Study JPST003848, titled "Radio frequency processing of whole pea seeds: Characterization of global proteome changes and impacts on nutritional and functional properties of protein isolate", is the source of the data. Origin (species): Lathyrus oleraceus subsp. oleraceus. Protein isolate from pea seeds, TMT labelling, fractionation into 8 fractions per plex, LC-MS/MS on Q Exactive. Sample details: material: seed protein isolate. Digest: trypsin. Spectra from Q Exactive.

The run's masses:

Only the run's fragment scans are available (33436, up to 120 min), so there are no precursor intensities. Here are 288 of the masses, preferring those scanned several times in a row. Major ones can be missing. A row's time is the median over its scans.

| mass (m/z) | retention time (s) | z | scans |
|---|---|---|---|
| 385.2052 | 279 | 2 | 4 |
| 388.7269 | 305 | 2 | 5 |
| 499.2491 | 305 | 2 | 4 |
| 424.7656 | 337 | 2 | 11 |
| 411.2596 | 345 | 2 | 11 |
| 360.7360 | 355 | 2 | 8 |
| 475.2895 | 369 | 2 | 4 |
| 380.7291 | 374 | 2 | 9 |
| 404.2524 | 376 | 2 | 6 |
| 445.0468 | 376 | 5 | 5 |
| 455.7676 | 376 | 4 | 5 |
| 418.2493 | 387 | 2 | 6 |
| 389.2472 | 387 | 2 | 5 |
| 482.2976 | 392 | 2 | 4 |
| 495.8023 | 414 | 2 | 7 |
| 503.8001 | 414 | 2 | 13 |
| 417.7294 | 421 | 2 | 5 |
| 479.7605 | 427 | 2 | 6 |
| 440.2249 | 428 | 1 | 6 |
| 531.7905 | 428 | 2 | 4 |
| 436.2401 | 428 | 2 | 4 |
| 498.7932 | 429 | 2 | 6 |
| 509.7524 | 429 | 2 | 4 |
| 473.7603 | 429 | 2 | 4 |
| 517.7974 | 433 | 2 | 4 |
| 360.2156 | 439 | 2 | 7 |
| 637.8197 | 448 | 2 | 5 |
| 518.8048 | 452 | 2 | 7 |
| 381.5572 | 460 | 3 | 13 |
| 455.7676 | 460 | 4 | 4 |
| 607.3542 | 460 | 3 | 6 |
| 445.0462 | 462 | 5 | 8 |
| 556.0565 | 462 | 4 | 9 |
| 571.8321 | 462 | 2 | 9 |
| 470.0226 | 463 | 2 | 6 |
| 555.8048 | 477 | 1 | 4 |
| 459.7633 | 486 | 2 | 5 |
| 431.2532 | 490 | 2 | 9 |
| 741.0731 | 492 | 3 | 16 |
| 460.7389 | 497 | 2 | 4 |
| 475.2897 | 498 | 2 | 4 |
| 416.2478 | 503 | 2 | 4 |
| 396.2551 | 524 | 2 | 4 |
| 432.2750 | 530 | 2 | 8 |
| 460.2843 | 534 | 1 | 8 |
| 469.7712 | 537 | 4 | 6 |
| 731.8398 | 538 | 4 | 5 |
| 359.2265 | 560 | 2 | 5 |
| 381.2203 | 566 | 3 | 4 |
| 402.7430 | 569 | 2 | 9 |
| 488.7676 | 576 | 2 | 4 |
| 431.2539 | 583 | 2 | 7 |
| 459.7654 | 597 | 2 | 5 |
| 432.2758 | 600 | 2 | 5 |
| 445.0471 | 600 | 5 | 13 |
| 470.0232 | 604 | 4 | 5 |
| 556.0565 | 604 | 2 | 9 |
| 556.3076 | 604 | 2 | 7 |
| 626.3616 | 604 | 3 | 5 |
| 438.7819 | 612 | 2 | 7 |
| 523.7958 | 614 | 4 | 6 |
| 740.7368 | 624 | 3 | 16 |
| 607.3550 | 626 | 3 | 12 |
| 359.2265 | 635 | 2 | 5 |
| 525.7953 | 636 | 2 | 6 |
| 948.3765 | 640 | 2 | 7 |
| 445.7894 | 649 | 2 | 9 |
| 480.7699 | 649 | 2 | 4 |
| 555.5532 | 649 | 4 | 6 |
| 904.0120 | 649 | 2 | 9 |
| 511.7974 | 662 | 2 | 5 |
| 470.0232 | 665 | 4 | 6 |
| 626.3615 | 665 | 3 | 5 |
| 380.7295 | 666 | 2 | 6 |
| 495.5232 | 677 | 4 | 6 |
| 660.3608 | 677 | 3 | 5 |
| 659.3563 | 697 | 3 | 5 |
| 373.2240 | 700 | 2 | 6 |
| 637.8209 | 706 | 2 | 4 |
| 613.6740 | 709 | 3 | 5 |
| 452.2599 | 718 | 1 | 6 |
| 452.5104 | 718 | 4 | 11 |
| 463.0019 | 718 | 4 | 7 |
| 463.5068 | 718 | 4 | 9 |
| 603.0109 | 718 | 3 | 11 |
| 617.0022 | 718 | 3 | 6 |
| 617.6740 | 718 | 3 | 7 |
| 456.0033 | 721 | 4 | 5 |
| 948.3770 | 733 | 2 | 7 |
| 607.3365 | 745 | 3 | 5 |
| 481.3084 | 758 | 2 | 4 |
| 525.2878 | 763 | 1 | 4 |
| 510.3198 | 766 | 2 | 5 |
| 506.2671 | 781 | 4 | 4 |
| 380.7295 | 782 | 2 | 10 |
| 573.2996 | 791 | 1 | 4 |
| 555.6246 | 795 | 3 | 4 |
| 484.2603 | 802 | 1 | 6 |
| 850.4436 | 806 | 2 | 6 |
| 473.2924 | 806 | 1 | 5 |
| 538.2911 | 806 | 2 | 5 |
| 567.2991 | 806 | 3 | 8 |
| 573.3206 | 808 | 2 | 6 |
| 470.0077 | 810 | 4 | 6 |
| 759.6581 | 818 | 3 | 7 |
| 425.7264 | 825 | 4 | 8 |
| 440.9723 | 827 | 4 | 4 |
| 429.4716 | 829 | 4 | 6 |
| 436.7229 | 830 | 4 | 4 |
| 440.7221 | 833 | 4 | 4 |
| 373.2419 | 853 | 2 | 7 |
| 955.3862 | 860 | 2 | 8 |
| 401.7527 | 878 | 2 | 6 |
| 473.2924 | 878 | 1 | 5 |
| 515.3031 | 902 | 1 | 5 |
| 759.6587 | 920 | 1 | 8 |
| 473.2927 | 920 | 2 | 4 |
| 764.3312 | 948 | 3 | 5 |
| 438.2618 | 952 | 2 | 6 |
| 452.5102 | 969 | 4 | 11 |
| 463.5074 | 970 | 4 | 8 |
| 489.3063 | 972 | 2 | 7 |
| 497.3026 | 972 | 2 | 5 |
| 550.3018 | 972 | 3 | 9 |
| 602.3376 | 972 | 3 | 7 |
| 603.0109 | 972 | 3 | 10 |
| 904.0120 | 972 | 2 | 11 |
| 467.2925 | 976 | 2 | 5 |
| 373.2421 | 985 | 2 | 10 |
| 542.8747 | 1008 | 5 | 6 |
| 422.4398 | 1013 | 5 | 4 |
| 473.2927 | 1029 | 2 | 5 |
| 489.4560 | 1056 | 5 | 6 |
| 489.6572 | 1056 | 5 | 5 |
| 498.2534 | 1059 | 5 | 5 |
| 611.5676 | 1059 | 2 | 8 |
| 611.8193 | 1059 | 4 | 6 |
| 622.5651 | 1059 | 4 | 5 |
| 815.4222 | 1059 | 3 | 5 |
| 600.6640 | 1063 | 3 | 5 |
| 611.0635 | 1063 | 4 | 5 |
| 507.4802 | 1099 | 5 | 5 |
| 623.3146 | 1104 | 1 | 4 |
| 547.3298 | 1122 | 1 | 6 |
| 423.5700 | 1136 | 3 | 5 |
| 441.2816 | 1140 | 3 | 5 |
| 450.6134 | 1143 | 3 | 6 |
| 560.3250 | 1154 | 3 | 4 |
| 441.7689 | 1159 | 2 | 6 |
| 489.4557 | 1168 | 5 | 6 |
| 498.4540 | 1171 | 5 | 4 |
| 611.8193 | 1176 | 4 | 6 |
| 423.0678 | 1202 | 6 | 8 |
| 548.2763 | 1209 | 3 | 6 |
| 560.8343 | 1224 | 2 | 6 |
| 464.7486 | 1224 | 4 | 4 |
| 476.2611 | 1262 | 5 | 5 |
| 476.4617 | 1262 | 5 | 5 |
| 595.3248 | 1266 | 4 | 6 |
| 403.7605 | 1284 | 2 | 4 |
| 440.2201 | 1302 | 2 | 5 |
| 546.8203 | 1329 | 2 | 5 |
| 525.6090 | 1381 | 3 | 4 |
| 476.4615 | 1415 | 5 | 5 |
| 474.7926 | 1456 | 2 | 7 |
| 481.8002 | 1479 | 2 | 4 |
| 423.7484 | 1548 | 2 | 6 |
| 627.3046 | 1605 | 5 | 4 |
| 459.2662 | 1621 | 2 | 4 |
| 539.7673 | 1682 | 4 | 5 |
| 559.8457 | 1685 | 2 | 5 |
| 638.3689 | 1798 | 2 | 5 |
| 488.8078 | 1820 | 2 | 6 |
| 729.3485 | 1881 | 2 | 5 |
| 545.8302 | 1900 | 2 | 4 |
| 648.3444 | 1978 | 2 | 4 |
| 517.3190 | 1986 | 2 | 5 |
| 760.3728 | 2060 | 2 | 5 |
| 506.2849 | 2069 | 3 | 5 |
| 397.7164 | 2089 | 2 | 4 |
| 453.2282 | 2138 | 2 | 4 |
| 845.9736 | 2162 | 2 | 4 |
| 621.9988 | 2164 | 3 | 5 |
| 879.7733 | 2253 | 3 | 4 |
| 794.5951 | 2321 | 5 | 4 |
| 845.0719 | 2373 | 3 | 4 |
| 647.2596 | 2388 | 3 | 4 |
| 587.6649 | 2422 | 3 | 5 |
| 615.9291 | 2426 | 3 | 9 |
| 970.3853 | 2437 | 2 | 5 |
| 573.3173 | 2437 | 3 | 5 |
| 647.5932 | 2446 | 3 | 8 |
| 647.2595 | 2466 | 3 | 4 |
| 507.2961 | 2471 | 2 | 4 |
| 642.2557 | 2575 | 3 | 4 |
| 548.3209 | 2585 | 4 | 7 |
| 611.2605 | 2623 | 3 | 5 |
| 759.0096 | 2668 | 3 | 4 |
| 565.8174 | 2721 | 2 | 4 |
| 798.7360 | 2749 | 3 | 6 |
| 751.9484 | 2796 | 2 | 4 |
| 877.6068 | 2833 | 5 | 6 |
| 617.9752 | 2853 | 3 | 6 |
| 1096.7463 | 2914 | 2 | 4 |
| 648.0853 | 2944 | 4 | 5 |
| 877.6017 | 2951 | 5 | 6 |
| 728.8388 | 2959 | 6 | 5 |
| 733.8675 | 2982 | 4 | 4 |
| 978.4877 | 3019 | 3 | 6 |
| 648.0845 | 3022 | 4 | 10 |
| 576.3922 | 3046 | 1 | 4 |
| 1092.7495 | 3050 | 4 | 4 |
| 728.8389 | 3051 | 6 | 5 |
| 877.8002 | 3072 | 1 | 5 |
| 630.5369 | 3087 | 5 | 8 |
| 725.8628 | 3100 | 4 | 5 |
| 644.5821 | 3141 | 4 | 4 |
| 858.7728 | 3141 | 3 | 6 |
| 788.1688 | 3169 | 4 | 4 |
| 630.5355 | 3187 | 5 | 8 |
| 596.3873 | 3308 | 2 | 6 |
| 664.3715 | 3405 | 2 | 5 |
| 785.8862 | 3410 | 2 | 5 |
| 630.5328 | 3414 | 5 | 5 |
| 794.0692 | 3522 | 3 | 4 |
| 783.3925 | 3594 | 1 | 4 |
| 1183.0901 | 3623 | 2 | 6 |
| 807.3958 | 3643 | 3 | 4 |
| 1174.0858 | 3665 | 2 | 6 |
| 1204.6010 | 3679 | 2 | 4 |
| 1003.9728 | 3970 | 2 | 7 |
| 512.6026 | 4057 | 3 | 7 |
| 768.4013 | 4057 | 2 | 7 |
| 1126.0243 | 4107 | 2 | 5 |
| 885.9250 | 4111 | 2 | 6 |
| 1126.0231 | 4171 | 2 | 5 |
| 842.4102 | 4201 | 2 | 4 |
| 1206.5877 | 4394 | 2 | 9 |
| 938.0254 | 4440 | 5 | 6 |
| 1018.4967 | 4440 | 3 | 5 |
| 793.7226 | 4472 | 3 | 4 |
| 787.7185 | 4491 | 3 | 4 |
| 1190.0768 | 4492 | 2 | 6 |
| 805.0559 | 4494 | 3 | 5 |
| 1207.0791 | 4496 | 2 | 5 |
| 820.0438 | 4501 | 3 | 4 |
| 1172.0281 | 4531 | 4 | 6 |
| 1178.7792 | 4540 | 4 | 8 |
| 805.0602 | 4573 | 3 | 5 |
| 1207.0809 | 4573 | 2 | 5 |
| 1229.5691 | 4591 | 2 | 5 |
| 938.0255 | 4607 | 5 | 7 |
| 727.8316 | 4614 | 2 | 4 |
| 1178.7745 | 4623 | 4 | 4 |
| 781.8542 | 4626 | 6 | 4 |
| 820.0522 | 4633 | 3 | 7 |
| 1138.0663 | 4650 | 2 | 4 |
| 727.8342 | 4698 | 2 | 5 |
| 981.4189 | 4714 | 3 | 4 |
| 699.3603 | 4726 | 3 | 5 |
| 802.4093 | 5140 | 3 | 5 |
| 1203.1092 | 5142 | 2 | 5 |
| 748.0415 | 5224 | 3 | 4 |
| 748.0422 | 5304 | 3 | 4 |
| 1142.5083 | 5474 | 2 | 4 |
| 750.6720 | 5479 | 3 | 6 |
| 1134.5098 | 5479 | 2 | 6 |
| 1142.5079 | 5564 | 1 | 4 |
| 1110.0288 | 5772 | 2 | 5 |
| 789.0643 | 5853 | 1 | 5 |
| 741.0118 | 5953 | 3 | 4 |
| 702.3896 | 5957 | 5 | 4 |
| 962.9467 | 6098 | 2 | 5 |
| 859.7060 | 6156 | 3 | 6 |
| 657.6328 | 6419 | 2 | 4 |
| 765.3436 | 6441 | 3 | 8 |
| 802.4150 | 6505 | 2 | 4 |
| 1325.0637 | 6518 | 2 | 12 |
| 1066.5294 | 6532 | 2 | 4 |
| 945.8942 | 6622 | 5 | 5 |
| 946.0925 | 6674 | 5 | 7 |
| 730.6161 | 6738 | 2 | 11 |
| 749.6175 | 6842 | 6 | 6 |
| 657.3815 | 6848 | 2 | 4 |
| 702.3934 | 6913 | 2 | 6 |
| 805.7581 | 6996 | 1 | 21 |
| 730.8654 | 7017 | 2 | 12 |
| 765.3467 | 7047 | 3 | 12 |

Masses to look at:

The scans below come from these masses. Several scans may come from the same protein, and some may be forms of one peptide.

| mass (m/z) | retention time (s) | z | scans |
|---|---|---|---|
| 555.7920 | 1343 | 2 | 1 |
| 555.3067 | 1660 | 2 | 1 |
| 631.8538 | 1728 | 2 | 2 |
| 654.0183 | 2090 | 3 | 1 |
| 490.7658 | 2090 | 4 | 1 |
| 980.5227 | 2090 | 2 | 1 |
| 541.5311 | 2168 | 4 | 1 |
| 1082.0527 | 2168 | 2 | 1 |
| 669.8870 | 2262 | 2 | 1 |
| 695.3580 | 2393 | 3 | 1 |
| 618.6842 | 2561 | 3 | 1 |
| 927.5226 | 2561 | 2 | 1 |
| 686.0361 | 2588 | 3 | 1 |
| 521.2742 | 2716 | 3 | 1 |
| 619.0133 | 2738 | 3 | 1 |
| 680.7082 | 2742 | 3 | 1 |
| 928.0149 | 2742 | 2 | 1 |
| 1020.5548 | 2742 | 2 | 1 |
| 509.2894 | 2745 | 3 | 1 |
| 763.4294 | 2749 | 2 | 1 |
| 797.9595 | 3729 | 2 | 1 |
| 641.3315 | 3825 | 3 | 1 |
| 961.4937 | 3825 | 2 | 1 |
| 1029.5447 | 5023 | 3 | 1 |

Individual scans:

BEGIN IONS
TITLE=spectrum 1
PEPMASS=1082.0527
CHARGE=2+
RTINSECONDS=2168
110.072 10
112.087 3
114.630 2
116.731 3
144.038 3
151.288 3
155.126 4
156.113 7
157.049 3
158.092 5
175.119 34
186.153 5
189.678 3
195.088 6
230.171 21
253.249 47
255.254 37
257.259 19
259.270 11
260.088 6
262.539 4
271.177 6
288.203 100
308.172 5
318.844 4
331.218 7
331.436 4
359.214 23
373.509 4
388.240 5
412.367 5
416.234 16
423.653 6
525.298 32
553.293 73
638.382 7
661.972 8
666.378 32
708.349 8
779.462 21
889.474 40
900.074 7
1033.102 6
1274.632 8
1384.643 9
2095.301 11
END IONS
Hits:
  (+229.16)-EGHLLHNEDGTAISGDIR: fairly high
Ion assignments: 110.072 -> immonium H, 112.087 -> immonium R-NH3, 158.092 -> y1-NH3, 175.119 -> y1, 195.088 -> GH internal, 230.171 -> intact tag, 260.088 -> SGD internal, 271.177 -> y2-NH3, 288.203 -> y2, 308.172 -> GHL internal, 331.218 -> a1, 359.214 -> b1, 388.240 -> a2, 416.234 -> b2, 525.298 -> a3, 553.293 -> b3, 638.382 -> a4, 666.378 -> b4, 779.462 -> b5, 889.474 -> y9, 1274.632 -> b9, 1384.643 -> y13

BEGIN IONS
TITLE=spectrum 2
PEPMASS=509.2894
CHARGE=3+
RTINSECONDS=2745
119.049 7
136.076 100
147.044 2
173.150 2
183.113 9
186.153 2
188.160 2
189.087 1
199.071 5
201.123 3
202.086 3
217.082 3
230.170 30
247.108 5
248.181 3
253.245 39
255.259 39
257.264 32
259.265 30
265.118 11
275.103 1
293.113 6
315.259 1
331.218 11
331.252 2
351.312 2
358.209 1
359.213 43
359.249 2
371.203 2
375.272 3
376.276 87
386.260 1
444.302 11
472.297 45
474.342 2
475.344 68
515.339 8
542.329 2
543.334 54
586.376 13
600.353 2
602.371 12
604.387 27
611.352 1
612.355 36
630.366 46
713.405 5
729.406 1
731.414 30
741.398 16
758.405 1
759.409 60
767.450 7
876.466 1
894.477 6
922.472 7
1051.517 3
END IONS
Hits:
  (+229.16)-ELASEYEVK(+229.16): high
Ion assignments: 136.076 -> immonium Y, 189.087 -> SE-CO internal, 199.071 -> SE-H2O internal, 217.082 -> SE internal, 230.170 -> intact tag, 265.118 -> EY-CO internal, 275.103 -> EY-H2O internal, 293.113 -> EY internal, 331.218 -> a1, 359.213 -> b1, 359.249 -> y1-NH3, 376.276 -> y1, 444.302 -> a2, 472.297 -> b2, 475.344 -> y2, 515.339 -> a3, 543.334 -> b3, 586.376 -> y3-H2O, 602.371 -> a4, 604.387 -> y3, 612.355 -> b4-H2O, 630.366 -> b4, 731.414 -> a5, 741.398 -> b5-H2O, 759.409 -> b5, 767.450 -> y4, 894.477 -> a6, 922.472 -> b6, 1051.517 -> b7

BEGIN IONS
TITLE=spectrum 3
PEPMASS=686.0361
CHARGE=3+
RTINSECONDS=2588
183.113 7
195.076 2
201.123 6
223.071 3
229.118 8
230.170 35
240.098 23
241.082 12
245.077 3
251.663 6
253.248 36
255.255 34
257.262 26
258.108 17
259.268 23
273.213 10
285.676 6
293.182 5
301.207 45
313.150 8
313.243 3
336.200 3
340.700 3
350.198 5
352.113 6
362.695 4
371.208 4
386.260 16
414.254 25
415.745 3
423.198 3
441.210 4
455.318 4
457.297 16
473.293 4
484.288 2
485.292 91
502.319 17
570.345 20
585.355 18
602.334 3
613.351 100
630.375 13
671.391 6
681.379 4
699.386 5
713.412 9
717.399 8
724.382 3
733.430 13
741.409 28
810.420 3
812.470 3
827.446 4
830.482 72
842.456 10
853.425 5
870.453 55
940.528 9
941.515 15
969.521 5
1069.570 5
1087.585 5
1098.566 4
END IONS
Hits:
  (+229.16)-AP(+15.99)AQQEVEQPK(+229.16)DEL: fairly high
Ion assignments: 201.123 -> EV-CO internal, 229.118 -> EV internal, 230.170 -> intact tag, 240.098 -> QE-H2O internal, 245.077 -> DE internal, 258.108 -> QE internal, 273.213 -> a1, 301.207 -> b1, 313.150 -> P(+15.99)AQ internal, 386.260 -> a2, 414.254 -> b2, 415.745 -> y5²⁺, 441.210 -> P(+15.99)AQQ internal, 455.318 -> PK(+229.16) internal, 457.297 -> a3, 473.293 -> K(+229.16)D internal, 485.292 -> b3, 570.345 -> PK(+229.16)D internal, 585.355 -> a4, 602.334 -> K(+229.16)DE internal, 613.351 -> b4, 699.386 -> PK(+229.16)DE internal, 713.412 -> a5, 724.382 -> b5-NH3, 733.430 -> y4, 741.409 -> b5, 812.470 -> y5-H2O, 830.482 -> y5, 842.456 -> a6, 853.425 -> b6-NH3, 870.453 -> b6, 940.528 -> y6-H2O, 941.515 -> y6-NH3, 969.521 -> b7, 1069.570 -> y7-H2O, 1087.585 -> y7, 1098.566 -> b8

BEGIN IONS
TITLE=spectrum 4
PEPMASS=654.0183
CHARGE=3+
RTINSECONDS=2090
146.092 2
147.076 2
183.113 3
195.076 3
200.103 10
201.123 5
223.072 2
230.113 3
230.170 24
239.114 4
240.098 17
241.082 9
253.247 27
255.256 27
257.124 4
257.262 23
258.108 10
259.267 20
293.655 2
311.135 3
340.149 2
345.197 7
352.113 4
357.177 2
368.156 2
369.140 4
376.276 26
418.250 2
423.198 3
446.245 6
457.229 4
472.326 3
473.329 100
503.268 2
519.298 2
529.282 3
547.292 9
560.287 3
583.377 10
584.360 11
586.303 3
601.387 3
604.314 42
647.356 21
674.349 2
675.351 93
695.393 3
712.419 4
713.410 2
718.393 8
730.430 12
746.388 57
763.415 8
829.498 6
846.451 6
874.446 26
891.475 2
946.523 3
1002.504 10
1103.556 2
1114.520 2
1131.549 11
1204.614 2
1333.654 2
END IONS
Hits:
  (+229.16)-DTTGAAQQEVEQPK(+229.16): high
Ion assignments: 200.103 -> AQ internal, 230.113 -> TGA internal, 230.170 -> intact tag, 240.098 -> QE-H2O internal, 257.124 -> QQ internal, 258.108 -> QE internal, 345.197 -> b1, 357.177 -> QEV internal, 376.276 -> y1, 418.250 -> a2, 446.245 -> b2, 473.329 -> y2, 519.298 -> a3, 529.282 -> b3-H2O, 547.292 -> b3, 583.377 -> y3-H2O, 584.360 -> y3-NH3, 586.303 -> b4-H2O, 601.387 -> y3, 604.314 -> b4, 647.356 -> a5, 675.351 -> b5, 712.419 -> y4-H2O, 713.410 -> y4-NH3, 718.393 -> a6, 730.430 -> y4, 746.388 -> b6, 829.498 -> y5, 846.451 -> a7, 874.446 -> b7, 1002.504 -> b8, 1103.556 -> a9, 1114.520 -> b9-NH3, 1131.549 -> b9

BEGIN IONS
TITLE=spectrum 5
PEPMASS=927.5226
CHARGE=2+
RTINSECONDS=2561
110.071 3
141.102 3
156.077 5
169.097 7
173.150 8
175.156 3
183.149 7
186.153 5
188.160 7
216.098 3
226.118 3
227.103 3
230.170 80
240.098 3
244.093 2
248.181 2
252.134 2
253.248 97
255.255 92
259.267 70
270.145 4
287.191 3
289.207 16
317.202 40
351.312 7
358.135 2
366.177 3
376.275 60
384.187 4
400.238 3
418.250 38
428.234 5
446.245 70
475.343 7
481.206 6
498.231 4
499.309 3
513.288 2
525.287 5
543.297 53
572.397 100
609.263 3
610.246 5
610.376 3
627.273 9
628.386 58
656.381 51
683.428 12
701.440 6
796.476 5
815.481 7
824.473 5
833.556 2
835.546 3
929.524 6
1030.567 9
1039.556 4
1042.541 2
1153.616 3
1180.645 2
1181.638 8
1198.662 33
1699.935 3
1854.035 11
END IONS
Hits:
  (+229.16)-SEPIPATNNEPVK(+229.16): high
Ion assignments: 141.102 -> PA-CO internal, 169.097 -> PA internal, 216.098 -> TN internal, 227.103 -> EP internal, 230.170 -> intact tag, 244.093 -> NE internal, 252.134 -> PAT-H2O internal, 270.145 -> PAT internal, 289.207 -> a1, 317.202 -> b1, 358.135 -> NNE internal, 376.275 -> y1, 384.187 -> PATN internal, 418.250 -> a2, 428.234 -> b2-H2O, 446.245 -> b2, 475.343 -> y2, 498.231 -> PATNN internal, 525.287 -> b3-H2O, 543.297 -> b3, 572.397 -> y3, 627.273 -> PATNNE internal, 628.386 -> a4, 656.381 -> b4, 683.428 -> y4-H2O, 701.440 -> y4, 796.476 -> a6, 815.481 -> y5, 824.473 -> b6, 929.524 -> y6, 1030.567 -> y7, 1039.556 -> b8, 1180.645 -> y9-H2O, 1181.638 -> y9-NH3, 1198.662 -> y9, 1854.035 -> parent

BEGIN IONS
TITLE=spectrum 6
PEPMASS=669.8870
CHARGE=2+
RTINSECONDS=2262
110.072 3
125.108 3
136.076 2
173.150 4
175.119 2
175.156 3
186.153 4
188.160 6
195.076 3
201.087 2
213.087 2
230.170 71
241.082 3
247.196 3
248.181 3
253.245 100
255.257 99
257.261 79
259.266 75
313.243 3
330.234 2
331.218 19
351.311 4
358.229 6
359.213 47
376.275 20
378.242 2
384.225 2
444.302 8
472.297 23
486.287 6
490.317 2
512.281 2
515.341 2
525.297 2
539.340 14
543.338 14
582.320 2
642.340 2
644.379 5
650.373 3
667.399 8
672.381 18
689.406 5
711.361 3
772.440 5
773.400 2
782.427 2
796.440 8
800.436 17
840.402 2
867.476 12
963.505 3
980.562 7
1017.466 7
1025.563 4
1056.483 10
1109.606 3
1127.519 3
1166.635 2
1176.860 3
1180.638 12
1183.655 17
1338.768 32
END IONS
Hits:
  (+229.16)-EIAEQYK(+229.16): high
Ion assignments: 136.076 -> immonium Y, 230.170 -> intact tag, 331.218 -> a1, 359.213 -> b1, 376.275 -> y1, 444.302 -> a2, 472.297 -> b2, 515.341 -> a3, 539.340 -> y2, 543.338 -> b3, 644.379 -> a4, 650.373 -> y3-NH3, 667.399 -> y3, 672.381 -> b4, 772.440 -> a5, 782.427 -> b5-H2O, 796.440 -> y4, 800.436 -> b5, 867.476 -> y5, 963.505 -> b6, 980.562 -> y6, 1338.768 -> parent

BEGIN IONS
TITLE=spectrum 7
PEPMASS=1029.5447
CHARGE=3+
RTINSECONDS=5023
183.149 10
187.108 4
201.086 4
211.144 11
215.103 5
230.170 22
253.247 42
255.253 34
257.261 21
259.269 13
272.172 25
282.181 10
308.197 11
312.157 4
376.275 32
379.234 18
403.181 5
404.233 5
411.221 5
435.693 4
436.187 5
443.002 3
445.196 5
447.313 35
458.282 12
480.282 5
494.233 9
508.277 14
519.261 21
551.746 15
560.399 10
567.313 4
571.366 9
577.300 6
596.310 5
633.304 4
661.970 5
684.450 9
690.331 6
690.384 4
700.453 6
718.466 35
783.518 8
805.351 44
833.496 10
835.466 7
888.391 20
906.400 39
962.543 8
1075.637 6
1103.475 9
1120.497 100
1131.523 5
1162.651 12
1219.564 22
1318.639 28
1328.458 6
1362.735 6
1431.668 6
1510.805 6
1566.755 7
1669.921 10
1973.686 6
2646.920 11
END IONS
Hits:
  (+229.16)-SSDNGDTVDVVVPPLAESIEDGTLAK(+229.16): high
Ion assignments: 183.149 -> PL-CO internal, 187.108 -> VD-CO internal, 201.086 -> AE internal, 211.144 -> PL internal, 215.103 -> VD internal, 230.170 -> intact tag, 282.181 -> PLA internal, 308.197 -> PPL internal, 376.275 -> y1, 379.234 -> PPLA internal, 404.233 -> b2, 411.221 -> PLAE internal, 445.196 -> SIED internal, 447.313 -> y2, 508.277 -> PPLAE internal, 519.261 -> b3, 560.399 -> y3, 633.304 -> b4, 690.331 -> b5, 700.453 -> y5-H2O, 718.466 -> y5, 805.351 -> b6, 833.496 -> y6, 835.466 -> y14²⁺, 888.391 -> b7-H2O, 906.400 -> b7, 962.543 -> y7, 1103.475 -> b9-NH3, 1120.497 -> b9, 1162.651 -> y9, 1219.564 -> b10, 1318.639 -> b11, 1362.735 -> y11, 1669.921 -> y14

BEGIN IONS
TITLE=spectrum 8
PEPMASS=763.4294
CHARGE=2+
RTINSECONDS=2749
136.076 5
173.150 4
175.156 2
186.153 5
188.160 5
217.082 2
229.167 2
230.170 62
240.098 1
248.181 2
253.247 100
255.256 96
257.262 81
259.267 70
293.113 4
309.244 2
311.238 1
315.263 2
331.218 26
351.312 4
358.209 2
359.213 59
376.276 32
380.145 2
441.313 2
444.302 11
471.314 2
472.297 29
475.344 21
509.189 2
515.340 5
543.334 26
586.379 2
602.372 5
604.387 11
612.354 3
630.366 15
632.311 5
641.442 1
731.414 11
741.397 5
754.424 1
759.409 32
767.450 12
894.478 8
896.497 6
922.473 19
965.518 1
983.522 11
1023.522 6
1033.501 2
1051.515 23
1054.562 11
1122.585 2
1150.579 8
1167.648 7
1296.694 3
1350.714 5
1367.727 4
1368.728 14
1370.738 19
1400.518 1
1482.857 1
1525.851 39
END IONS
Same neutral mass as scan 2, in a different charge state and at about the same time. The peaks in common include scan 2's b4, b5, b6, b7, y1, y2, y3 and y4.
Hits:
  (+229.16)-ELASEYEVK(+229.16): high
Ion assignments: 136.076 -> immonium Y, 230.170 -> intact tag, 331.218 -> a1, 359.213 -> b1, 376.276 -> y1, 380.145 -> SEY internal, 444.302 -> a2, 472.297 -> b2, 475.344 -> y2, 509.189 -> SEYE internal, 515.340 -> a3, 543.334 -> b3, 586.379 -> y3-H2O, 602.372 -> a4, 604.387 -> y3, 612.354 -> b4-H2O, 630.366 -> b4, 731.414 -> a5, 741.397 -> b5-H2O, 754.424 -> parent-H2O²⁺, 759.409 -> b5, 767.450 -> y4, 894.478 -> a6, 896.497 -> y5, 922.473 -> b6, 965.518 -> y6-H2O, 983.522 -> y6, 1023.522 -> a7, 1033.501 -> b7-H2O, 1051.515 -> b7, 1054.562 -> y7, 1122.585 -> a8, 1150.579 -> b8, 1167.648 -> y8, 1525.851 -> parent

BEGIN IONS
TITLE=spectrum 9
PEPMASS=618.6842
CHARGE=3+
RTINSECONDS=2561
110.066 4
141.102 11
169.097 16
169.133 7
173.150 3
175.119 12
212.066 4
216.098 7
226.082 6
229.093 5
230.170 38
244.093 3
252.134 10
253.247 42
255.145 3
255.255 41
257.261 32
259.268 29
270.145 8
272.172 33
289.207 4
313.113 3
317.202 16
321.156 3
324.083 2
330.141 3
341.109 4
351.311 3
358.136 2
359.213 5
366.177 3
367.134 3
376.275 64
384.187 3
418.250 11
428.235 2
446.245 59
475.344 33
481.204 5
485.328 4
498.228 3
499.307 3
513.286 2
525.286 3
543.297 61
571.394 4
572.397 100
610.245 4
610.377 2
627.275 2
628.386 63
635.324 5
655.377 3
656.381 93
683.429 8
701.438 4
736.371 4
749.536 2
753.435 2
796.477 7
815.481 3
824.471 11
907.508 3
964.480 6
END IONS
The same neutral mass as scan 5, in a different charge state and at about the same time. Shared peaks include that scan's b3, b4, b6, y1, y2, y3, y4 and y5.
Hits:
  (+229.16)-SEPIPATNNEPVK(+229.16): high
Ion assignments: 141.102 -> PA-CO internal, 169.097 -> PA internal, 216.098 -> TN internal, 226.082 -> NE-H2O internal, 229.093 -> NN internal, 230.170 -> intact tag, 244.093 -> NE internal, 252.134 -> PAT-H2O internal, 270.145 -> PAT internal, 289.207 -> a1, 317.202 -> b1, 330.141 -> TNN internal, 358.136 -> NNE internal, 376.275 -> y1, 384.187 -> PATN internal, 418.250 -> a2, 428.235 -> b2-H2O, 446.245 -> b2, 475.344 -> y2, 498.228 -> PATNN internal, 513.286 -> y12³⁺, 525.286 -> b3-H2O, 543.297 -> b3, 572.397 -> y3, 627.275 -> PATNNE internal, 628.386 -> a4, 656.381 -> b4, 683.429 -> y4-H2O, 701.438 -> y4, 753.435 -> b5, 796.477 -> a6, 815.481 -> y5, 824.471 -> b6, 907.508 -> b7-H2O

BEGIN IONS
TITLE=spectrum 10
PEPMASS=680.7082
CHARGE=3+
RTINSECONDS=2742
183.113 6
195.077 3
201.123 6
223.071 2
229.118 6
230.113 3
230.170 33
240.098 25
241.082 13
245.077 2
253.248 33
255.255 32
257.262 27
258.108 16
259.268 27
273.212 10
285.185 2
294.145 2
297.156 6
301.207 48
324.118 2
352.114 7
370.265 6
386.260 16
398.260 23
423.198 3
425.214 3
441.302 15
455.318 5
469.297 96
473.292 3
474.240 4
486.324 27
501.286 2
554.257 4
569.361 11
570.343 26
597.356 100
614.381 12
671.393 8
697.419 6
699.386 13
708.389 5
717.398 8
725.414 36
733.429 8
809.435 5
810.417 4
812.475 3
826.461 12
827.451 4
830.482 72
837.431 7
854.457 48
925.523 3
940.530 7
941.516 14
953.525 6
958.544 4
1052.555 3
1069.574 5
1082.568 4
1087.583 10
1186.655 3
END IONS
Relative to scan 3, the neutral mass is about 15.98 Da lighter. Recurring here: that scan's b1, y4, y5 and y7. Moved by the same mass: scan 3's b2 to 398.260, b3 to 469.297, b4 to 597.356, b5 to 725.414, b6 to 854.457.
Hits:
  (+229.16)-APAQQEVEQPK(+229.16)DEL: high
Ion assignments: 201.123 -> EV-CO internal, 229.118 -> EV internal, 230.113 -> QE-CO internal, 230.170 -> intact tag, 240.098 -> QE-H2O internal, 245.077 -> DE internal, 258.108 -> QE internal, 273.212 -> a1, 297.156 -> PAQ internal, 301.207 -> b1, 370.265 -> a2, 398.260 -> b2, 425.214 -> PAQQ internal, 441.302 -> a3, 455.318 -> PK(+229.16) internal, 469.297 -> b3, 473.292 -> K(+229.16)D internal, 554.257 -> PAQQE internal, 569.361 -> a4, 570.343 -> PK(+229.16)D internal, 597.356 -> b4, 697.419 -> a5, 699.386 -> PK(+229.16)DE internal, 708.389 -> b5-NH3, 725.414 -> b5, 733.429 -> y4, 812.475 -> y5-H2O, 826.461 -> a6, 830.482 -> y5, 837.431 -> b6-NH3, 854.457 -> b6, 940.530 -> y6-H2O, 941.516 -> y6-NH3, 953.525 -> b7, 958.544 -> y6, 1069.574 -> y7-H2O, 1082.568 -> b8, 1087.583 -> y7, 1186.655 -> y8

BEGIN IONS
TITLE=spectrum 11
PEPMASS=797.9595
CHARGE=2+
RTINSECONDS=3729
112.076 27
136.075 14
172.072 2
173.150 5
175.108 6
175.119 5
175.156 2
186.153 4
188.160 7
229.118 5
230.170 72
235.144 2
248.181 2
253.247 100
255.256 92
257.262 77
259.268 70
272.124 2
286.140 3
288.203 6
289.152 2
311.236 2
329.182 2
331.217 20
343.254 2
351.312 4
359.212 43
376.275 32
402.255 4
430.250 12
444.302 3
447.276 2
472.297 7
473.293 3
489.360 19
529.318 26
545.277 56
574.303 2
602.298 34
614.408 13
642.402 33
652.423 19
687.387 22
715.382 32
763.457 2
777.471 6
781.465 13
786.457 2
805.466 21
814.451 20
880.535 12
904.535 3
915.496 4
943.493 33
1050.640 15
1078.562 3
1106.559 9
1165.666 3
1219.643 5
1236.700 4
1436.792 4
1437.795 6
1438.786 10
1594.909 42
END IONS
Hits:
  (+229.16)-EADGIVEYLK(+229.16): high
Ion assignments: 136.075 -> immonium Y, 230.170 -> intact tag, 286.140 -> DGI internal, 331.217 -> a1, 359.212 -> b1, 376.275 -> y1, 402.255 -> a2, 430.250 -> b2, 489.360 -> y2, 545.277 -> b3, 574.303 -> a4, 602.298 -> b4, 652.423 -> y3, 687.387 -> a5, 715.382 -> b5, 763.457 -> y4-H2O, 781.465 -> y4, 786.457 -> a6, 814.451 -> b6, 880.535 -> y5, 915.496 -> a7, 943.493 -> b7, 1050.640 -> y7, 1078.562 -> a8, 1106.559 -> b8, 1165.666 -> y8, 1219.643 -> b9, 1236.700 -> y9, 1594.909 -> parent

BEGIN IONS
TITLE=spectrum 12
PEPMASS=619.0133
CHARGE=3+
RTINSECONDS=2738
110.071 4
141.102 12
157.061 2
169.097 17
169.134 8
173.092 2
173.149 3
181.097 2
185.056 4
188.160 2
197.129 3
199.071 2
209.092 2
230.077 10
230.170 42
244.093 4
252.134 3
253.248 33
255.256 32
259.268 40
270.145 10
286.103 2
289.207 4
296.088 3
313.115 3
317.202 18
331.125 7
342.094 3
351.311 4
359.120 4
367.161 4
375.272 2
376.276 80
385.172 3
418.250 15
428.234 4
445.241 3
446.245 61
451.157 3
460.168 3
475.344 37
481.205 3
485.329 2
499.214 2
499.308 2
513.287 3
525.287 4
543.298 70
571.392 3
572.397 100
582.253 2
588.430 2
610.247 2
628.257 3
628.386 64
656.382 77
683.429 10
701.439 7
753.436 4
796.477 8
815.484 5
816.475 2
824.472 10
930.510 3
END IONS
Relative to scan 9, this peptide measures about 0.99 Da heavier. Shared peaks include that scan's b4, b5, b6, y1, y2, y3, y4 and y5.
Hits:
  (+229.16)-SEPIPATN(+0.98)NEPVK(+229.16): medium
  (+229.16)-SEPIPATNN(+0.98)EPVK(+229.16): very low
Ion assignments under the best match: 141.102 -> PA-CO internal, 169.097 -> PA internal, 169.134 -> PV-CO internal, 173.092 -> AT internal, 197.129 -> PV internal, 230.077 -> N(+0.98)N internal, 230.170 -> intact tag, 244.093 -> NE internal, 252.134 -> PAT-H2O internal, 270.145 -> PAT internal, 289.207 -> a1, 313.115 -> TN(+0.98)N-H2O internal, 317.202 -> b1, 331.125 -> TN(+0.98)N internal, 359.120 -> N(+0.98)NE internal, 376.276 -> y1, 385.172 -> PATN(+0.98) internal, 418.250 -> a2, 428.234 -> b2-H2O, 446.245 -> b2, 460.168 -> TN(+0.98)NE internal, 475.344 -> y2, 499.214 -> PATN(+0.98)N internal, 525.287 -> b3-H2O, 543.298 -> b3, 572.397 -> y3, 628.257 -> PATN(+0.98)NE internal, 628.386 -> a4, 656.382 -> b4, 683.429 -> y4-H2O, 701.439 -> y4, 753.436 -> b5, 796.477 -> a6, 815.484 -> y5, 824.472 -> b6, 930.510 -> y6

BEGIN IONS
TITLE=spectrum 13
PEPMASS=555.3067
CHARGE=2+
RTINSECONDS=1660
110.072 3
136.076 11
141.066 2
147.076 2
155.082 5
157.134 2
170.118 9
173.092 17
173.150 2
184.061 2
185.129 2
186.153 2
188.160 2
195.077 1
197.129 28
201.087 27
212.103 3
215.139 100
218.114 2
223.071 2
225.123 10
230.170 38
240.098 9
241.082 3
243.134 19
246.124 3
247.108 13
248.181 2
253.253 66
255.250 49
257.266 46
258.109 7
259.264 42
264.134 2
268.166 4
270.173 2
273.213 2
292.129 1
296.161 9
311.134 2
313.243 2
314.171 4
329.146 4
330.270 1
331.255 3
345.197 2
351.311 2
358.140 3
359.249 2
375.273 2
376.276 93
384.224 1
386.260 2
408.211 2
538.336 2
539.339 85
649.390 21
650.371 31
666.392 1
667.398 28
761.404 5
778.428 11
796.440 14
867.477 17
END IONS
Against scan 6, the neutral mass is about 229.16 Da lighter. The peaks in common include that scan's y1, y2, y3, y4 and y5. Shifted by that mass: scan 6's b2 to 243.134, b3 to 314.171.
Hits:
  EIAEQYK(+229.16): high
Ion assignments: 136.076 -> immonium Y, 157.134 -> IA-CO internal, 173.092 -> AE-CO internal, 185.129 -> IA internal, 201.087 -> AE internal, 215.139 -> a2, 225.123 -> b2-H2O, 230.170 -> intact tag, 240.098 -> EQ-H2O internal, 243.134 -> b2, 258.109 -> EQ internal, 264.134 -> QY-CO internal, 292.129 -> QY internal, 296.161 -> b3-H2O, 311.134 -> AEQ-H2O internal, 314.171 -> b3, 329.146 -> AEQ internal, 359.249 -> y1-NH3, 376.276 -> y1, 539.339 -> y2, 649.390 -> y3-H2O, 650.371 -> y3-NH3, 667.398 -> y3, 778.428 -> y4-H2O, 796.440 -> y4, 867.477 -> y5

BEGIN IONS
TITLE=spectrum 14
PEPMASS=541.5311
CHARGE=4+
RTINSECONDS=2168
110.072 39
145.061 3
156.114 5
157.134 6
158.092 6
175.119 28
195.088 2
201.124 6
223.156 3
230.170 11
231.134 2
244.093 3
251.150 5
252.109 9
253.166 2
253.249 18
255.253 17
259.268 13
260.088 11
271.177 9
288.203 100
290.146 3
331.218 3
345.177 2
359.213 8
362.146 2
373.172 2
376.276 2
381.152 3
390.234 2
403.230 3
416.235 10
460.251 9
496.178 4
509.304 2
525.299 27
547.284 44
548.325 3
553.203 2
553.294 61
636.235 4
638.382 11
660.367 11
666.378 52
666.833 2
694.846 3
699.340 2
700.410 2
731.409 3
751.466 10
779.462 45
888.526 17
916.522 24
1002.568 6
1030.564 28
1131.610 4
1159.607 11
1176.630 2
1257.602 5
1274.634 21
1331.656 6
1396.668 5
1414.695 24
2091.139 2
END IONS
Same neutral mass as scan 1, in a different charge state and at about the same time. Recurring here: that scan's b1, b2, b3, b4, b5, b9, y1 and y2.
Hits:
  (+229.16)-EGHLLHNEDGTAISGDIR: high
Ion assignments: 110.072 -> immonium H, 145.061 -> SG internal, 158.092 -> y1-NH3, 175.119 -> y1, 195.088 -> GH internal, 201.124 -> IS internal, 223.156 -> HL-CO internal, 230.170 -> intact tag, 244.093 -> NE internal, 251.150 -> HL internal, 252.109 -> HN internal, 260.088 -> SGD internal, 271.177 -> y2-NH3, 288.203 -> y2, 331.218 -> a1, 359.213 -> b1, 373.172 -> ISGD internal, 381.152 -> HNE internal, 390.234 -> b5²⁺, 403.230 -> y3, 416.235 -> b2, 460.251 -> y4, 496.178 -> HNED internal, 525.299 -> a3, 547.284 -> y5, 553.294 -> b3, 638.382 -> a4, 660.367 -> y6, 666.378 -> b4, 731.409 -> y7, 751.466 -> a5, 779.462 -> b5, 888.526 -> a6, 916.522 -> b6, 1002.568 -> a7, 1030.564 -> b7, 1131.610 -> a8, 1159.607 -> b8, 1257.602 -> b9-NH3, 1274.634 -> b9, 1331.656 -> b10, 1414.695 -> b11-H2O

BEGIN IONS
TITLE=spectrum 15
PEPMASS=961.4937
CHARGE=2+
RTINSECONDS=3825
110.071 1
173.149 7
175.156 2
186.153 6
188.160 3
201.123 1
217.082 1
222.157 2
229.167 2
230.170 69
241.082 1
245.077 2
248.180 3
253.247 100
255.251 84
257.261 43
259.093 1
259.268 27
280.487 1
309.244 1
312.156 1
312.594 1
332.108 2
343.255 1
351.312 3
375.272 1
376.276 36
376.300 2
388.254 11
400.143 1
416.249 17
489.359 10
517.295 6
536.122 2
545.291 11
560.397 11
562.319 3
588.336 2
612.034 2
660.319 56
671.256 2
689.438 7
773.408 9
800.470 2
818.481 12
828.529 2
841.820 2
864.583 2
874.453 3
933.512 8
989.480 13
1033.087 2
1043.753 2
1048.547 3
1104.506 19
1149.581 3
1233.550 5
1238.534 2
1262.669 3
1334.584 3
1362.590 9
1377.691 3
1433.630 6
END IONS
Hits:
  (+229.16)-WEDLTDDEEAIK(+229.16): high
Ion assignments: 217.082 -> TD internal, 230.170 -> intact tag, 241.082 -> EE-H2O internal, 245.077 -> ED internal, 259.093 -> EE internal, 332.108 -> TDD internal, 376.276 -> y1, 388.254 -> a1, 416.249 -> b1, 489.359 -> y2, 517.295 -> a2, 545.291 -> b2, 560.397 -> y3, 660.319 -> b3, 689.438 -> y4, 773.408 -> b4, 800.470 -> y5-H2O, 818.481 -> y5, 874.453 -> b5, 933.512 -> y6, 989.480 -> b6, 1104.506 -> b7, 1149.581 -> y8, 1233.550 -> b8, 1262.669 -> y9, 1362.590 -> b9, 1377.691 -> y10, 1433.630 -> b10

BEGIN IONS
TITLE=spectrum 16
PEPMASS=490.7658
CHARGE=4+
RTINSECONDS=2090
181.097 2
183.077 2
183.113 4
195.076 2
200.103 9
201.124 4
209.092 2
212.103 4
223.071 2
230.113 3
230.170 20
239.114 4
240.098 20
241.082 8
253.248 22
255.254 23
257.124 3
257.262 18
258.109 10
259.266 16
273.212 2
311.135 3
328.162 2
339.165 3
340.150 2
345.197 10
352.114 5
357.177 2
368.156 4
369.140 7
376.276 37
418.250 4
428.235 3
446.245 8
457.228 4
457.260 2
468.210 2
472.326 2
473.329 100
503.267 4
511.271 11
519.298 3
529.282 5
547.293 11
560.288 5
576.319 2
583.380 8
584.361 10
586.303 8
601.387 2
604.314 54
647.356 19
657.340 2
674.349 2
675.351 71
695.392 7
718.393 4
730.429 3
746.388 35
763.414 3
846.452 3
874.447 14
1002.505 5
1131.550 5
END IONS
The same neutral mass as scan 4, in a different charge state and at about the same time. Shared peaks include scan 4's b6, b7, b8, b9, y1, y2, y3 and y4.
Hits:
  (+229.16)-DTTGAAQQEVEQPK(+229.16): high
Ion assignments: 200.103 -> AQ internal, 212.103 -> TGA-H2O internal, 230.113 -> TGA internal, 230.170 -> intact tag, 240.098 -> QE-H2O internal, 257.124 -> QQ internal, 258.109 -> QE internal, 328.162 -> AQQ internal, 339.165 -> QEV-H2O internal, 345.197 -> b1, 357.177 -> QEV internal, 376.276 -> y1, 418.250 -> a2, 428.235 -> b2-H2O, 446.245 -> b2, 473.329 -> y2, 519.298 -> a3, 529.282 -> b3-H2O, 547.293 -> b3, 576.319 -> a4, 583.380 -> y3-H2O, 584.361 -> y3-NH3, 586.303 -> b4-H2O, 601.387 -> y3, 604.314 -> b4, 647.356 -> a5, 657.340 -> b5-H2O, 675.351 -> b5, 718.393 -> a6, 730.429 -> y4, 746.388 -> b6, 846.452 -> a7, 874.447 -> b7, 1002.505 -> b8, 1131.550 -> b9

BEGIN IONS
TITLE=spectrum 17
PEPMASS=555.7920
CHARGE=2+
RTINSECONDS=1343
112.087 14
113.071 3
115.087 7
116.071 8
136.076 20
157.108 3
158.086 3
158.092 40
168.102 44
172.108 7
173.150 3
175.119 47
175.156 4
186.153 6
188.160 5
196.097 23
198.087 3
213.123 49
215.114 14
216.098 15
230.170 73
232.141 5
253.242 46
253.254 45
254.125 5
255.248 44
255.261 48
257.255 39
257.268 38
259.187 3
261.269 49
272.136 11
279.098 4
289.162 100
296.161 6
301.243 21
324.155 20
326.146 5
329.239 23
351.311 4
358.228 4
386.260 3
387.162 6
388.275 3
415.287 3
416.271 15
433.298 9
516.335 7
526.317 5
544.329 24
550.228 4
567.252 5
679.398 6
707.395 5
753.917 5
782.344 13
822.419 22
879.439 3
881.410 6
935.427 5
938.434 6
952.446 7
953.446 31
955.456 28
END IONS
Hits:
  (+229.16)-VSQYDGGR: high
Ion assignments: 112.087 -> immonium R-NH3, 136.076 -> immonium Y, 157.108 -> y1-H2O, 158.092 -> y1-NH3, 175.119 -> y1, 215.114 -> y2-NH3, 230.170 -> intact tag, 232.141 -> y2, 272.136 -> y3-NH3, 289.162 -> y3, 301.243 -> a1, 329.239 -> b1, 387.162 -> y4-NH3, 388.275 -> a2, 416.271 -> b2, 516.335 -> a3, 526.317 -> b3-H2O, 544.329 -> b3, 550.228 -> y5-NH3, 567.252 -> y5, 679.398 -> a4, 707.395 -> b4, 782.344 -> y7, 822.419 -> b5, 879.439 -> b6

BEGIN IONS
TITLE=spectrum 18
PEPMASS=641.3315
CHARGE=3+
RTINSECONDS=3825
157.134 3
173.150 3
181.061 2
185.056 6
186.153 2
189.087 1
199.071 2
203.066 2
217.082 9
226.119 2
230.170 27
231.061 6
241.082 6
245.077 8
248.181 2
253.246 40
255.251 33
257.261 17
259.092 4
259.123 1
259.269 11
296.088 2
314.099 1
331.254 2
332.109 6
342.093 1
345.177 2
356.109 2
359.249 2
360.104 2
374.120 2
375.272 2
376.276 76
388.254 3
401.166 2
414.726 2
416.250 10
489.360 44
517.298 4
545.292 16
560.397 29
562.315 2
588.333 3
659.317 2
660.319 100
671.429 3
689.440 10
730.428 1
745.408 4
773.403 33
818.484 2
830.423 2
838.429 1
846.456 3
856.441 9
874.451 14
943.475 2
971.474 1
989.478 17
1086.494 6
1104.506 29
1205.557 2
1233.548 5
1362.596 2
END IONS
Same neutral mass as scan 15, in a different charge state and at about the same time. Shared peaks include scan 15's b7, b8, b9, y1, y2, y3, y4 and y5.
Hits:
  (+229.16)-WEDLTDDEEAIK(+229.16): high
Ion assignments: 189.087 -> TD-CO internal, 199.071 -> TD-H2O internal, 203.066 -> DD-CO internal, 217.082 -> TD internal, 230.170 -> intact tag, 231.061 -> DD internal, 241.082 -> EE-H2O internal, 245.077 -> ED internal, 259.092 -> EE internal, 314.099 -> TDD-H2O internal, 332.109 -> TDD internal, 342.093 -> DDE-H2O internal, 356.109 -> DEE-H2O internal, 359.249 -> y1-NH3, 360.104 -> DDE internal, 374.120 -> DEE internal, 376.276 -> y1, 388.254 -> a1, 416.250 -> b1, 489.360 -> y2, 517.298 -> a2, 545.292 -> b2, 560.397 -> y3, 660.319 -> b3, 671.429 -> y4-H2O, 689.440 -> y4, 745.408 -> a4, 773.403 -> b4, 818.484 -> y5, 846.456 -> a5, 856.441 -> b5-H2O, 874.451 -> b5, 971.474 -> b6-H2O, 989.478 -> b6, 1086.494 -> b7-H2O, 1104.506 -> b7, 1205.557 -> a8, 1233.548 -> b8, 1362.596 -> b9

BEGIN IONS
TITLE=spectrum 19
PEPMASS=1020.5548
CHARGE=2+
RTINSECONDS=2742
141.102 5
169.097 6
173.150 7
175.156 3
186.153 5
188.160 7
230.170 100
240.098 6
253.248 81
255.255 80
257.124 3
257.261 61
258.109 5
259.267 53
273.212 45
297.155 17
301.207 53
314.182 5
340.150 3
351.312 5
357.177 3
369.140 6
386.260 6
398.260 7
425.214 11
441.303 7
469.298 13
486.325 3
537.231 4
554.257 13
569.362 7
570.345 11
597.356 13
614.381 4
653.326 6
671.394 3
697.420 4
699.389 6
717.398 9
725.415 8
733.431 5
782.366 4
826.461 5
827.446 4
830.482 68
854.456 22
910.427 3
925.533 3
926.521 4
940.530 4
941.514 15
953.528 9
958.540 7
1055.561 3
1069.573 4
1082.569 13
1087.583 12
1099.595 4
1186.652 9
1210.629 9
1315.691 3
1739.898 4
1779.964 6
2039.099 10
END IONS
Same neutral mass as scan 10, at another charge and at about the same time. Shared peaks include scan 10's b6, b7, b8, y4, y5, y6, y7 and y8.
Hits:
  (+229.16)-APAQQEVEQPK(+229.16)DEL: high
Ion assignments: 230.170 -> intact tag, 273.212 -> a1, 297.155 -> PAQ internal, 301.207 -> b1, 357.177 -> QEV internal, 398.260 -> b2, 425.214 -> PAQQ internal, 441.303 -> a3, 469.298 -> b3, 554.257 -> PAQQE internal, 569.362 -> a4, 570.345 -> PK(+229.16)D internal, 597.356 -> b4, 653.326 -> PAQQEV internal, 697.420 -> a5, 699.389 -> PK(+229.16)DE internal, 725.415 -> b5, 733.431 -> y4, 826.461 -> a6, 830.482 -> y5, 854.456 -> b6, 925.533 -> a7, 940.530 -> y6-H2O, 941.514 -> y6-NH3, 953.528 -> b7, 958.540 -> y6, 1069.573 -> y7-H2O, 1082.569 -> b8, 1087.583 -> y7, 1186.652 -> y8, 1210.629 -> b9, 1315.691 -> y9, 1739.898 -> y13, 1779.964 -> b12

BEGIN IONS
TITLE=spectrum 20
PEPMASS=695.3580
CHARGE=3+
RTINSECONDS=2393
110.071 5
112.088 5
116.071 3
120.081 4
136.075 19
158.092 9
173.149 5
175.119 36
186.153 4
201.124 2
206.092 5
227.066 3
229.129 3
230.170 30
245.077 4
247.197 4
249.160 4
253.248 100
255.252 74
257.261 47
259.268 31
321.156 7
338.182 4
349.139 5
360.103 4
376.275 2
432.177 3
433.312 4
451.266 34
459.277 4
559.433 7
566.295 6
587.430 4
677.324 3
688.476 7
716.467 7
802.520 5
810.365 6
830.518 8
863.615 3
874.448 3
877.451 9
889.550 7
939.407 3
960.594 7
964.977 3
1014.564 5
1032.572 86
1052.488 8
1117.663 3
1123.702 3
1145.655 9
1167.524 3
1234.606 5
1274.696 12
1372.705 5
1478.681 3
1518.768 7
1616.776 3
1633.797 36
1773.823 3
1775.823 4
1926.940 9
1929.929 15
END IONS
Hits:
  (+229.16)-K(+229.16)ENSDLEDEDLYR: high
Ion assignments: 112.088 -> immonium R-NH3, 136.075 -> immonium Y, 158.092 -> y1-NH3, 175.119 -> y1, 227.066 -> ED-H2O internal, 230.170 -> intact tag, 245.077 -> ED internal, 321.156 -> y2-NH3, 338.182 -> y2, 360.103 -> DED internal, 451.266 -> y3, 459.277 -> b4²⁺, 559.433 -> a1, 566.295 -> y4, 587.430 -> b1, 677.324 -> y5-H2O, 688.476 -> a2, 716.467 -> b2, 802.520 -> a3, 810.365 -> y6, 830.518 -> b3, 939.407 -> y7, 1014.564 -> b5-H2O, 1032.572 -> b5, 1052.488 -> y8, 1117.663 -> a6, 1145.655 -> b6, 1167.524 -> y9, 1274.696 -> b7, 1372.705 -> b8-NH3, 1518.768 -> b9, 1616.776 -> b10-NH3, 1633.797 -> b10

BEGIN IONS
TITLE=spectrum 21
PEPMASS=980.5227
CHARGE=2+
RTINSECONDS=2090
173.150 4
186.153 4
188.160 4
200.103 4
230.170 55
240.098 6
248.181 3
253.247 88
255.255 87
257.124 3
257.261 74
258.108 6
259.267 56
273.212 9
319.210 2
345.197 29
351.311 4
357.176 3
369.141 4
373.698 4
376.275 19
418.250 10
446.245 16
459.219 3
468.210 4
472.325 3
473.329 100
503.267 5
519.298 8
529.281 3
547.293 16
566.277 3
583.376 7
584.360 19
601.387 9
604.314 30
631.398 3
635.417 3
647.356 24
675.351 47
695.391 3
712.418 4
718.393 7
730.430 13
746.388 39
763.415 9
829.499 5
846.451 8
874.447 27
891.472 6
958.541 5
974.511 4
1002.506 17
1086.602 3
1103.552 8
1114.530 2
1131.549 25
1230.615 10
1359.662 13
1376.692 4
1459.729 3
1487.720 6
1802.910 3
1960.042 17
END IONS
Same neutral mass as scan 4, at another charge and at about the same time. Recurring here: scan 4's b7, b8, b9, y1, y2, y3, y4 and y5.
Hits:
  (+229.16)-DTTGAAQQEVEQPK(+229.16): high
Ion assignments: 200.103 -> AQ internal, 230.170 -> intact tag, 240.098 -> QE-H2O internal, 257.124 -> QQ internal, 258.108 -> QE internal, 345.197 -> b1, 357.176 -> QEV internal, 376.275 -> y1, 418.250 -> a2, 446.245 -> b2, 473.329 -> y2, 519.298 -> a3, 529.281 -> b3-H2O, 547.293 -> b3, 583.376 -> y3-H2O, 584.360 -> y3-NH3, 601.387 -> y3, 604.314 -> b4, 647.356 -> a5, 675.351 -> b5, 712.418 -> y4-H2O, 718.393 -> a6, 730.430 -> y4, 746.388 -> b6, 829.499 -> y5, 846.451 -> a7, 874.447 -> b7, 958.541 -> y6, 974.511 -> a8, 1002.506 -> b8, 1086.602 -> y7, 1103.552 -> a9, 1114.530 -> b9-NH3, 1131.549 -> b9, 1230.615 -> b10, 1359.662 -> b11, 1459.729 -> a12, 1487.720 -> b12, 1960.042 -> parent

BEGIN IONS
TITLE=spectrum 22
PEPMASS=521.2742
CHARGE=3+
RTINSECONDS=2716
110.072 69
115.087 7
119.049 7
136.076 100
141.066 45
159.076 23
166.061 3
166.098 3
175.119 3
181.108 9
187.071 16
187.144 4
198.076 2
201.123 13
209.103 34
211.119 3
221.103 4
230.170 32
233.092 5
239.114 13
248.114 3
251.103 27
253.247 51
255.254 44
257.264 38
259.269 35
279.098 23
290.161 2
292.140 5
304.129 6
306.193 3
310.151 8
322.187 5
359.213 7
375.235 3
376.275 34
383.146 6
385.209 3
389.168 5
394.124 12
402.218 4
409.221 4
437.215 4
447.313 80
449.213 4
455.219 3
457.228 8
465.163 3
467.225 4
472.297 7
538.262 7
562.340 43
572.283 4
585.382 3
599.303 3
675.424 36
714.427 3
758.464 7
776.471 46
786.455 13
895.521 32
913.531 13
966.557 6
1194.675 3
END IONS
Hits:
  ADYDIAHTLDAK(+229.16): high
Ion assignments: 110.072 -> immonium H, 136.076 -> immonium Y, 159.076 -> a2, 181.108 -> AH-CO internal, 187.071 -> b2, 209.103 -> AH internal, 211.119 -> HT-CO internal, 221.103 -> HT-H2O internal, 230.170 -> intact tag, 239.114 -> HT internal, 251.103 -> DY-CO internal, 279.098 -> DY internal, 292.140 -> AHT-H2O internal, 310.151 -> AHT internal, 322.187 -> IAH internal, 376.275 -> y1, 394.124 -> DYD internal, 437.215 -> DIAH internal, 447.313 -> y2, 465.163 -> b4, 467.225 -> HTLD internal, 562.340 -> y3, 675.424 -> y4, 758.464 -> y5-H2O, 776.471 -> y5, 895.521 -> y6-H2O, 913.531 -> y6, 966.557 -> y7-H2O, 1194.675 -> y9-H2O

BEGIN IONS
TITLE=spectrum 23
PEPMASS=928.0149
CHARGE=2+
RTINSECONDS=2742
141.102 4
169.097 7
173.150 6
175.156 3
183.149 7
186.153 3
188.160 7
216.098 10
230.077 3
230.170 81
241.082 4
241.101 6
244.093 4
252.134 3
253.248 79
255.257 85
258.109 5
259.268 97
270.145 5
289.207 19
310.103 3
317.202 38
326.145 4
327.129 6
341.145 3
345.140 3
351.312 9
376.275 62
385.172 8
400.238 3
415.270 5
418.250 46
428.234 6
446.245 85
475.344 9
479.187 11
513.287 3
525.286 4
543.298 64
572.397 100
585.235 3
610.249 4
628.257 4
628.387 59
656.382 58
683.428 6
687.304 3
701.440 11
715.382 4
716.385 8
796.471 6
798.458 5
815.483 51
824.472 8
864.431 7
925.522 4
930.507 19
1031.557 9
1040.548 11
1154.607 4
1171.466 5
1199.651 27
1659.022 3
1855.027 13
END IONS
Against scan 9, the neutral mass is about 0.98 Da heavier. Recurring here: scan 9's b3, b4, b6, y1, y2, y3, y4 and y5.
Hits:
  (+229.16)-SEPIPATN(+0.98)NEPVK(+229.16): high
Ion assignments: 141.102 -> PA-CO internal, 169.097 -> PA internal, 216.098 -> NE-CO internal, 230.077 -> N(+0.98)N internal, 230.170 -> intact tag, 244.093 -> NE internal, 252.134 -> PAT-H2O internal, 270.145 -> PAT internal, 289.207 -> a1, 317.202 -> b1, 341.145 -> NEP internal, 376.275 -> y1, 385.172 -> PATN(+0.98) internal, 418.250 -> a2, 428.234 -> b2-H2O, 446.245 -> b2, 475.344 -> y2, 525.286 -> b3-H2O, 543.298 -> b3, 572.397 -> y3, 628.257 -> PATN(+0.98)NE internal, 628.387 -> a4, 656.382 -> b4, 683.428 -> y4-H2O, 701.440 -> y4, 796.471 -> a6, 798.458 -> y5-NH3, 815.483 -> y5, 824.472 -> b6, 925.522 -> b7, 930.507 -> y6, 1031.557 -> y7, 1040.548 -> b8, 1199.651 -> y9, 1855.027 -> parent

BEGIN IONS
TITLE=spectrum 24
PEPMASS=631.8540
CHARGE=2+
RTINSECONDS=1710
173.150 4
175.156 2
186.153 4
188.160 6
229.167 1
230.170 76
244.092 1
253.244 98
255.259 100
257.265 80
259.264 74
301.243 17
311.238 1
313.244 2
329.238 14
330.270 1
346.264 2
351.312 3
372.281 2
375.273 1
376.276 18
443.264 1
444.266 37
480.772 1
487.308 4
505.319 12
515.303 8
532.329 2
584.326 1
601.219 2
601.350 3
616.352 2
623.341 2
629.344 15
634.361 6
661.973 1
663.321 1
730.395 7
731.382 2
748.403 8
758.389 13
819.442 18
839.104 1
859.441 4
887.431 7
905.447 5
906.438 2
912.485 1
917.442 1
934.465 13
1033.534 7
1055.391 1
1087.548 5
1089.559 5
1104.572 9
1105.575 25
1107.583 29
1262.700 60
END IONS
Hits:
  (+229.16)-VDANEEK(+229.16): high
Ion assignments: 230.170 -> intact tag, 301.243 -> a1, 329.238 -> b1, 376.276 -> y1, 444.266 -> b2, 487.308 -> a3, 505.319 -> y2, 515.303 -> b3, 601.350 -> a4, 616.352 -> y3-H2O, 623.341 -> parent-NH3²⁺, 629.344 -> b4, 634.361 -> y3, 730.395 -> y4-H2O, 731.382 -> y4-NH3, 748.403 -> y4, 758.389 -> b5, 819.442 -> y5, 859.441 -> a6, 887.431 -> b6, 917.442 -> y6-NH3, 934.465 -> y6, 1262.700 -> parent

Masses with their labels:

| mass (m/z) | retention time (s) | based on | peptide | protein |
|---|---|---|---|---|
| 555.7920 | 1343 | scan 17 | (+229.16)-VSQYDGGR | Protein disulfide-isomerase (A0A9D4WP68) |
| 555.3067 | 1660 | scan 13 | EIAEQYK(+229.16) | Protein disulfide-isomerase (A0A9D4WP68) |
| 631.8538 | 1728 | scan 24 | (+229.16)-VDANEEK(+229.16) | Protein disulfide-isomerase (A0A9D4WP68) |
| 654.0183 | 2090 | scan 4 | (+229.16)-DTTGAAQQEVEQPK(+229.16) | Protein disulfide-isomerase (A0A9D4WP68) |
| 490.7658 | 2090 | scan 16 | (+229.16)-DTTGAAQQEVEQPK(+229.16) | Protein disulfide-isomerase (A0A9D4WP68) |
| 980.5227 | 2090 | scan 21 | (+229.16)-DTTGAAQQEVEQPK(+229.16) | Protein disulfide-isomerase (A0A9D4WP68) |
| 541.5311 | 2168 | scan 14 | (+229.16)-EGHLLHNEDGTAISGDIR | alphaDOX1 |
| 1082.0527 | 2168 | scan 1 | (+229.16)-EGHLLHNEDGTAISGDIR | alphaDOX1 |
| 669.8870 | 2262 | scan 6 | (+229.16)-EIAEQYK(+229.16) | Protein disulfide-isomerase (A0A9D4WP68) |
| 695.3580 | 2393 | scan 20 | (+229.16)-K(+229.16)ENSDLEDEDLYR | alphaDOX1 |
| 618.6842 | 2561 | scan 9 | (+229.16)-SEPIPATNNEPVK(+229.16) | Protein disulfide-isomerase (A0A9D4WP68) |
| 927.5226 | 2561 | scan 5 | (+229.16)-SEPIPATNNEPVK(+229.16) | Protein disulfide-isomerase (A0A9D4WP68) |
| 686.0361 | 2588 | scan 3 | (+229.16)-AP(+15.99)AQQEVEQPK(+229.16)DEL | Protein disulfide-isomerase (A0A9D4WP68) |
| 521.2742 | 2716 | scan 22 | ADYDIAHTLDAK(+229.16) | Protein disulfide-isomerase (A0A9D4WP68) |
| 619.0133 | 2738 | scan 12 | (+229.16)-SEPIPATN(+0.98)NEPVK(+229.16) (site uncertain) | Protein disulfide-isomerase (A0A9D4WP68) |
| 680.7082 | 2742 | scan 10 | (+229.16)-APAQQEVEQPK(+229.16)DEL | Protein disulfide-isomerase (A0A9D4WP68) |
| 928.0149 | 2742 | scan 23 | (+229.16)-SEPIPATN(+0.98)NEPVK(+229.16) | Protein disulfide-isomerase (A0A9D4WP68) |
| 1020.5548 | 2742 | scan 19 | (+229.16)-APAQQEVEQPK(+229.16)DEL | Protein disulfide-isomerase (A0A9D4WP68) |
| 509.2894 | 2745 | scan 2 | (+229.16)-ELASEYEVK(+229.16) | Protein disulfide-isomerase (A0A9D4WP68) |
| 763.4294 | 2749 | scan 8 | (+229.16)-ELASEYEVK(+229.16) | Protein disulfide-isomerase (A0A9D4WP68) |
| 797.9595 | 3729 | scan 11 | (+229.16)-EADGIVEYLK(+229.16) | Protein disulfide-isomerase (A0A9D4WP68) |
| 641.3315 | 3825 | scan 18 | (+229.16)-WEDLTDDEEAIK(+229.16) | alphaDOX1 |
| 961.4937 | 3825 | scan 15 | (+229.16)-WEDLTDDEEAIK(+229.16) | alphaDOX1 |
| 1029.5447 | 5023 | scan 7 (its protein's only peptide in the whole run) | (+229.16)-SSDNGDTVDVVVPPLAESIEDGTLAK(+229.16) | dihydrolipoyllysine-residue succinyltransferase (A0A9D4Y522) (rests on one peptide) |

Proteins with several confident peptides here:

- Scans 1, 14, 15, 18 and 20: 3 peptides of Alpha-dioxygenase PIOX (alphaDOX1, Q5GQ66). These scans cover residues 253-270, 296-308 and 514-525 of its 643 residues.
- Scans 2, 3, 4, 5, 6, 8, 9, 10, 11, 12, 13, 16, 17, 19, 21, 22, 23 and 24: 9 peptides of Protein disulfide-isomerase (KIW84_052612, A0A9D4WP68). These scans cover residues 89-95, 98-106, 129-138, 189-200, 291-297, 366-378, 462-469 and 483-510 of its 510 residues.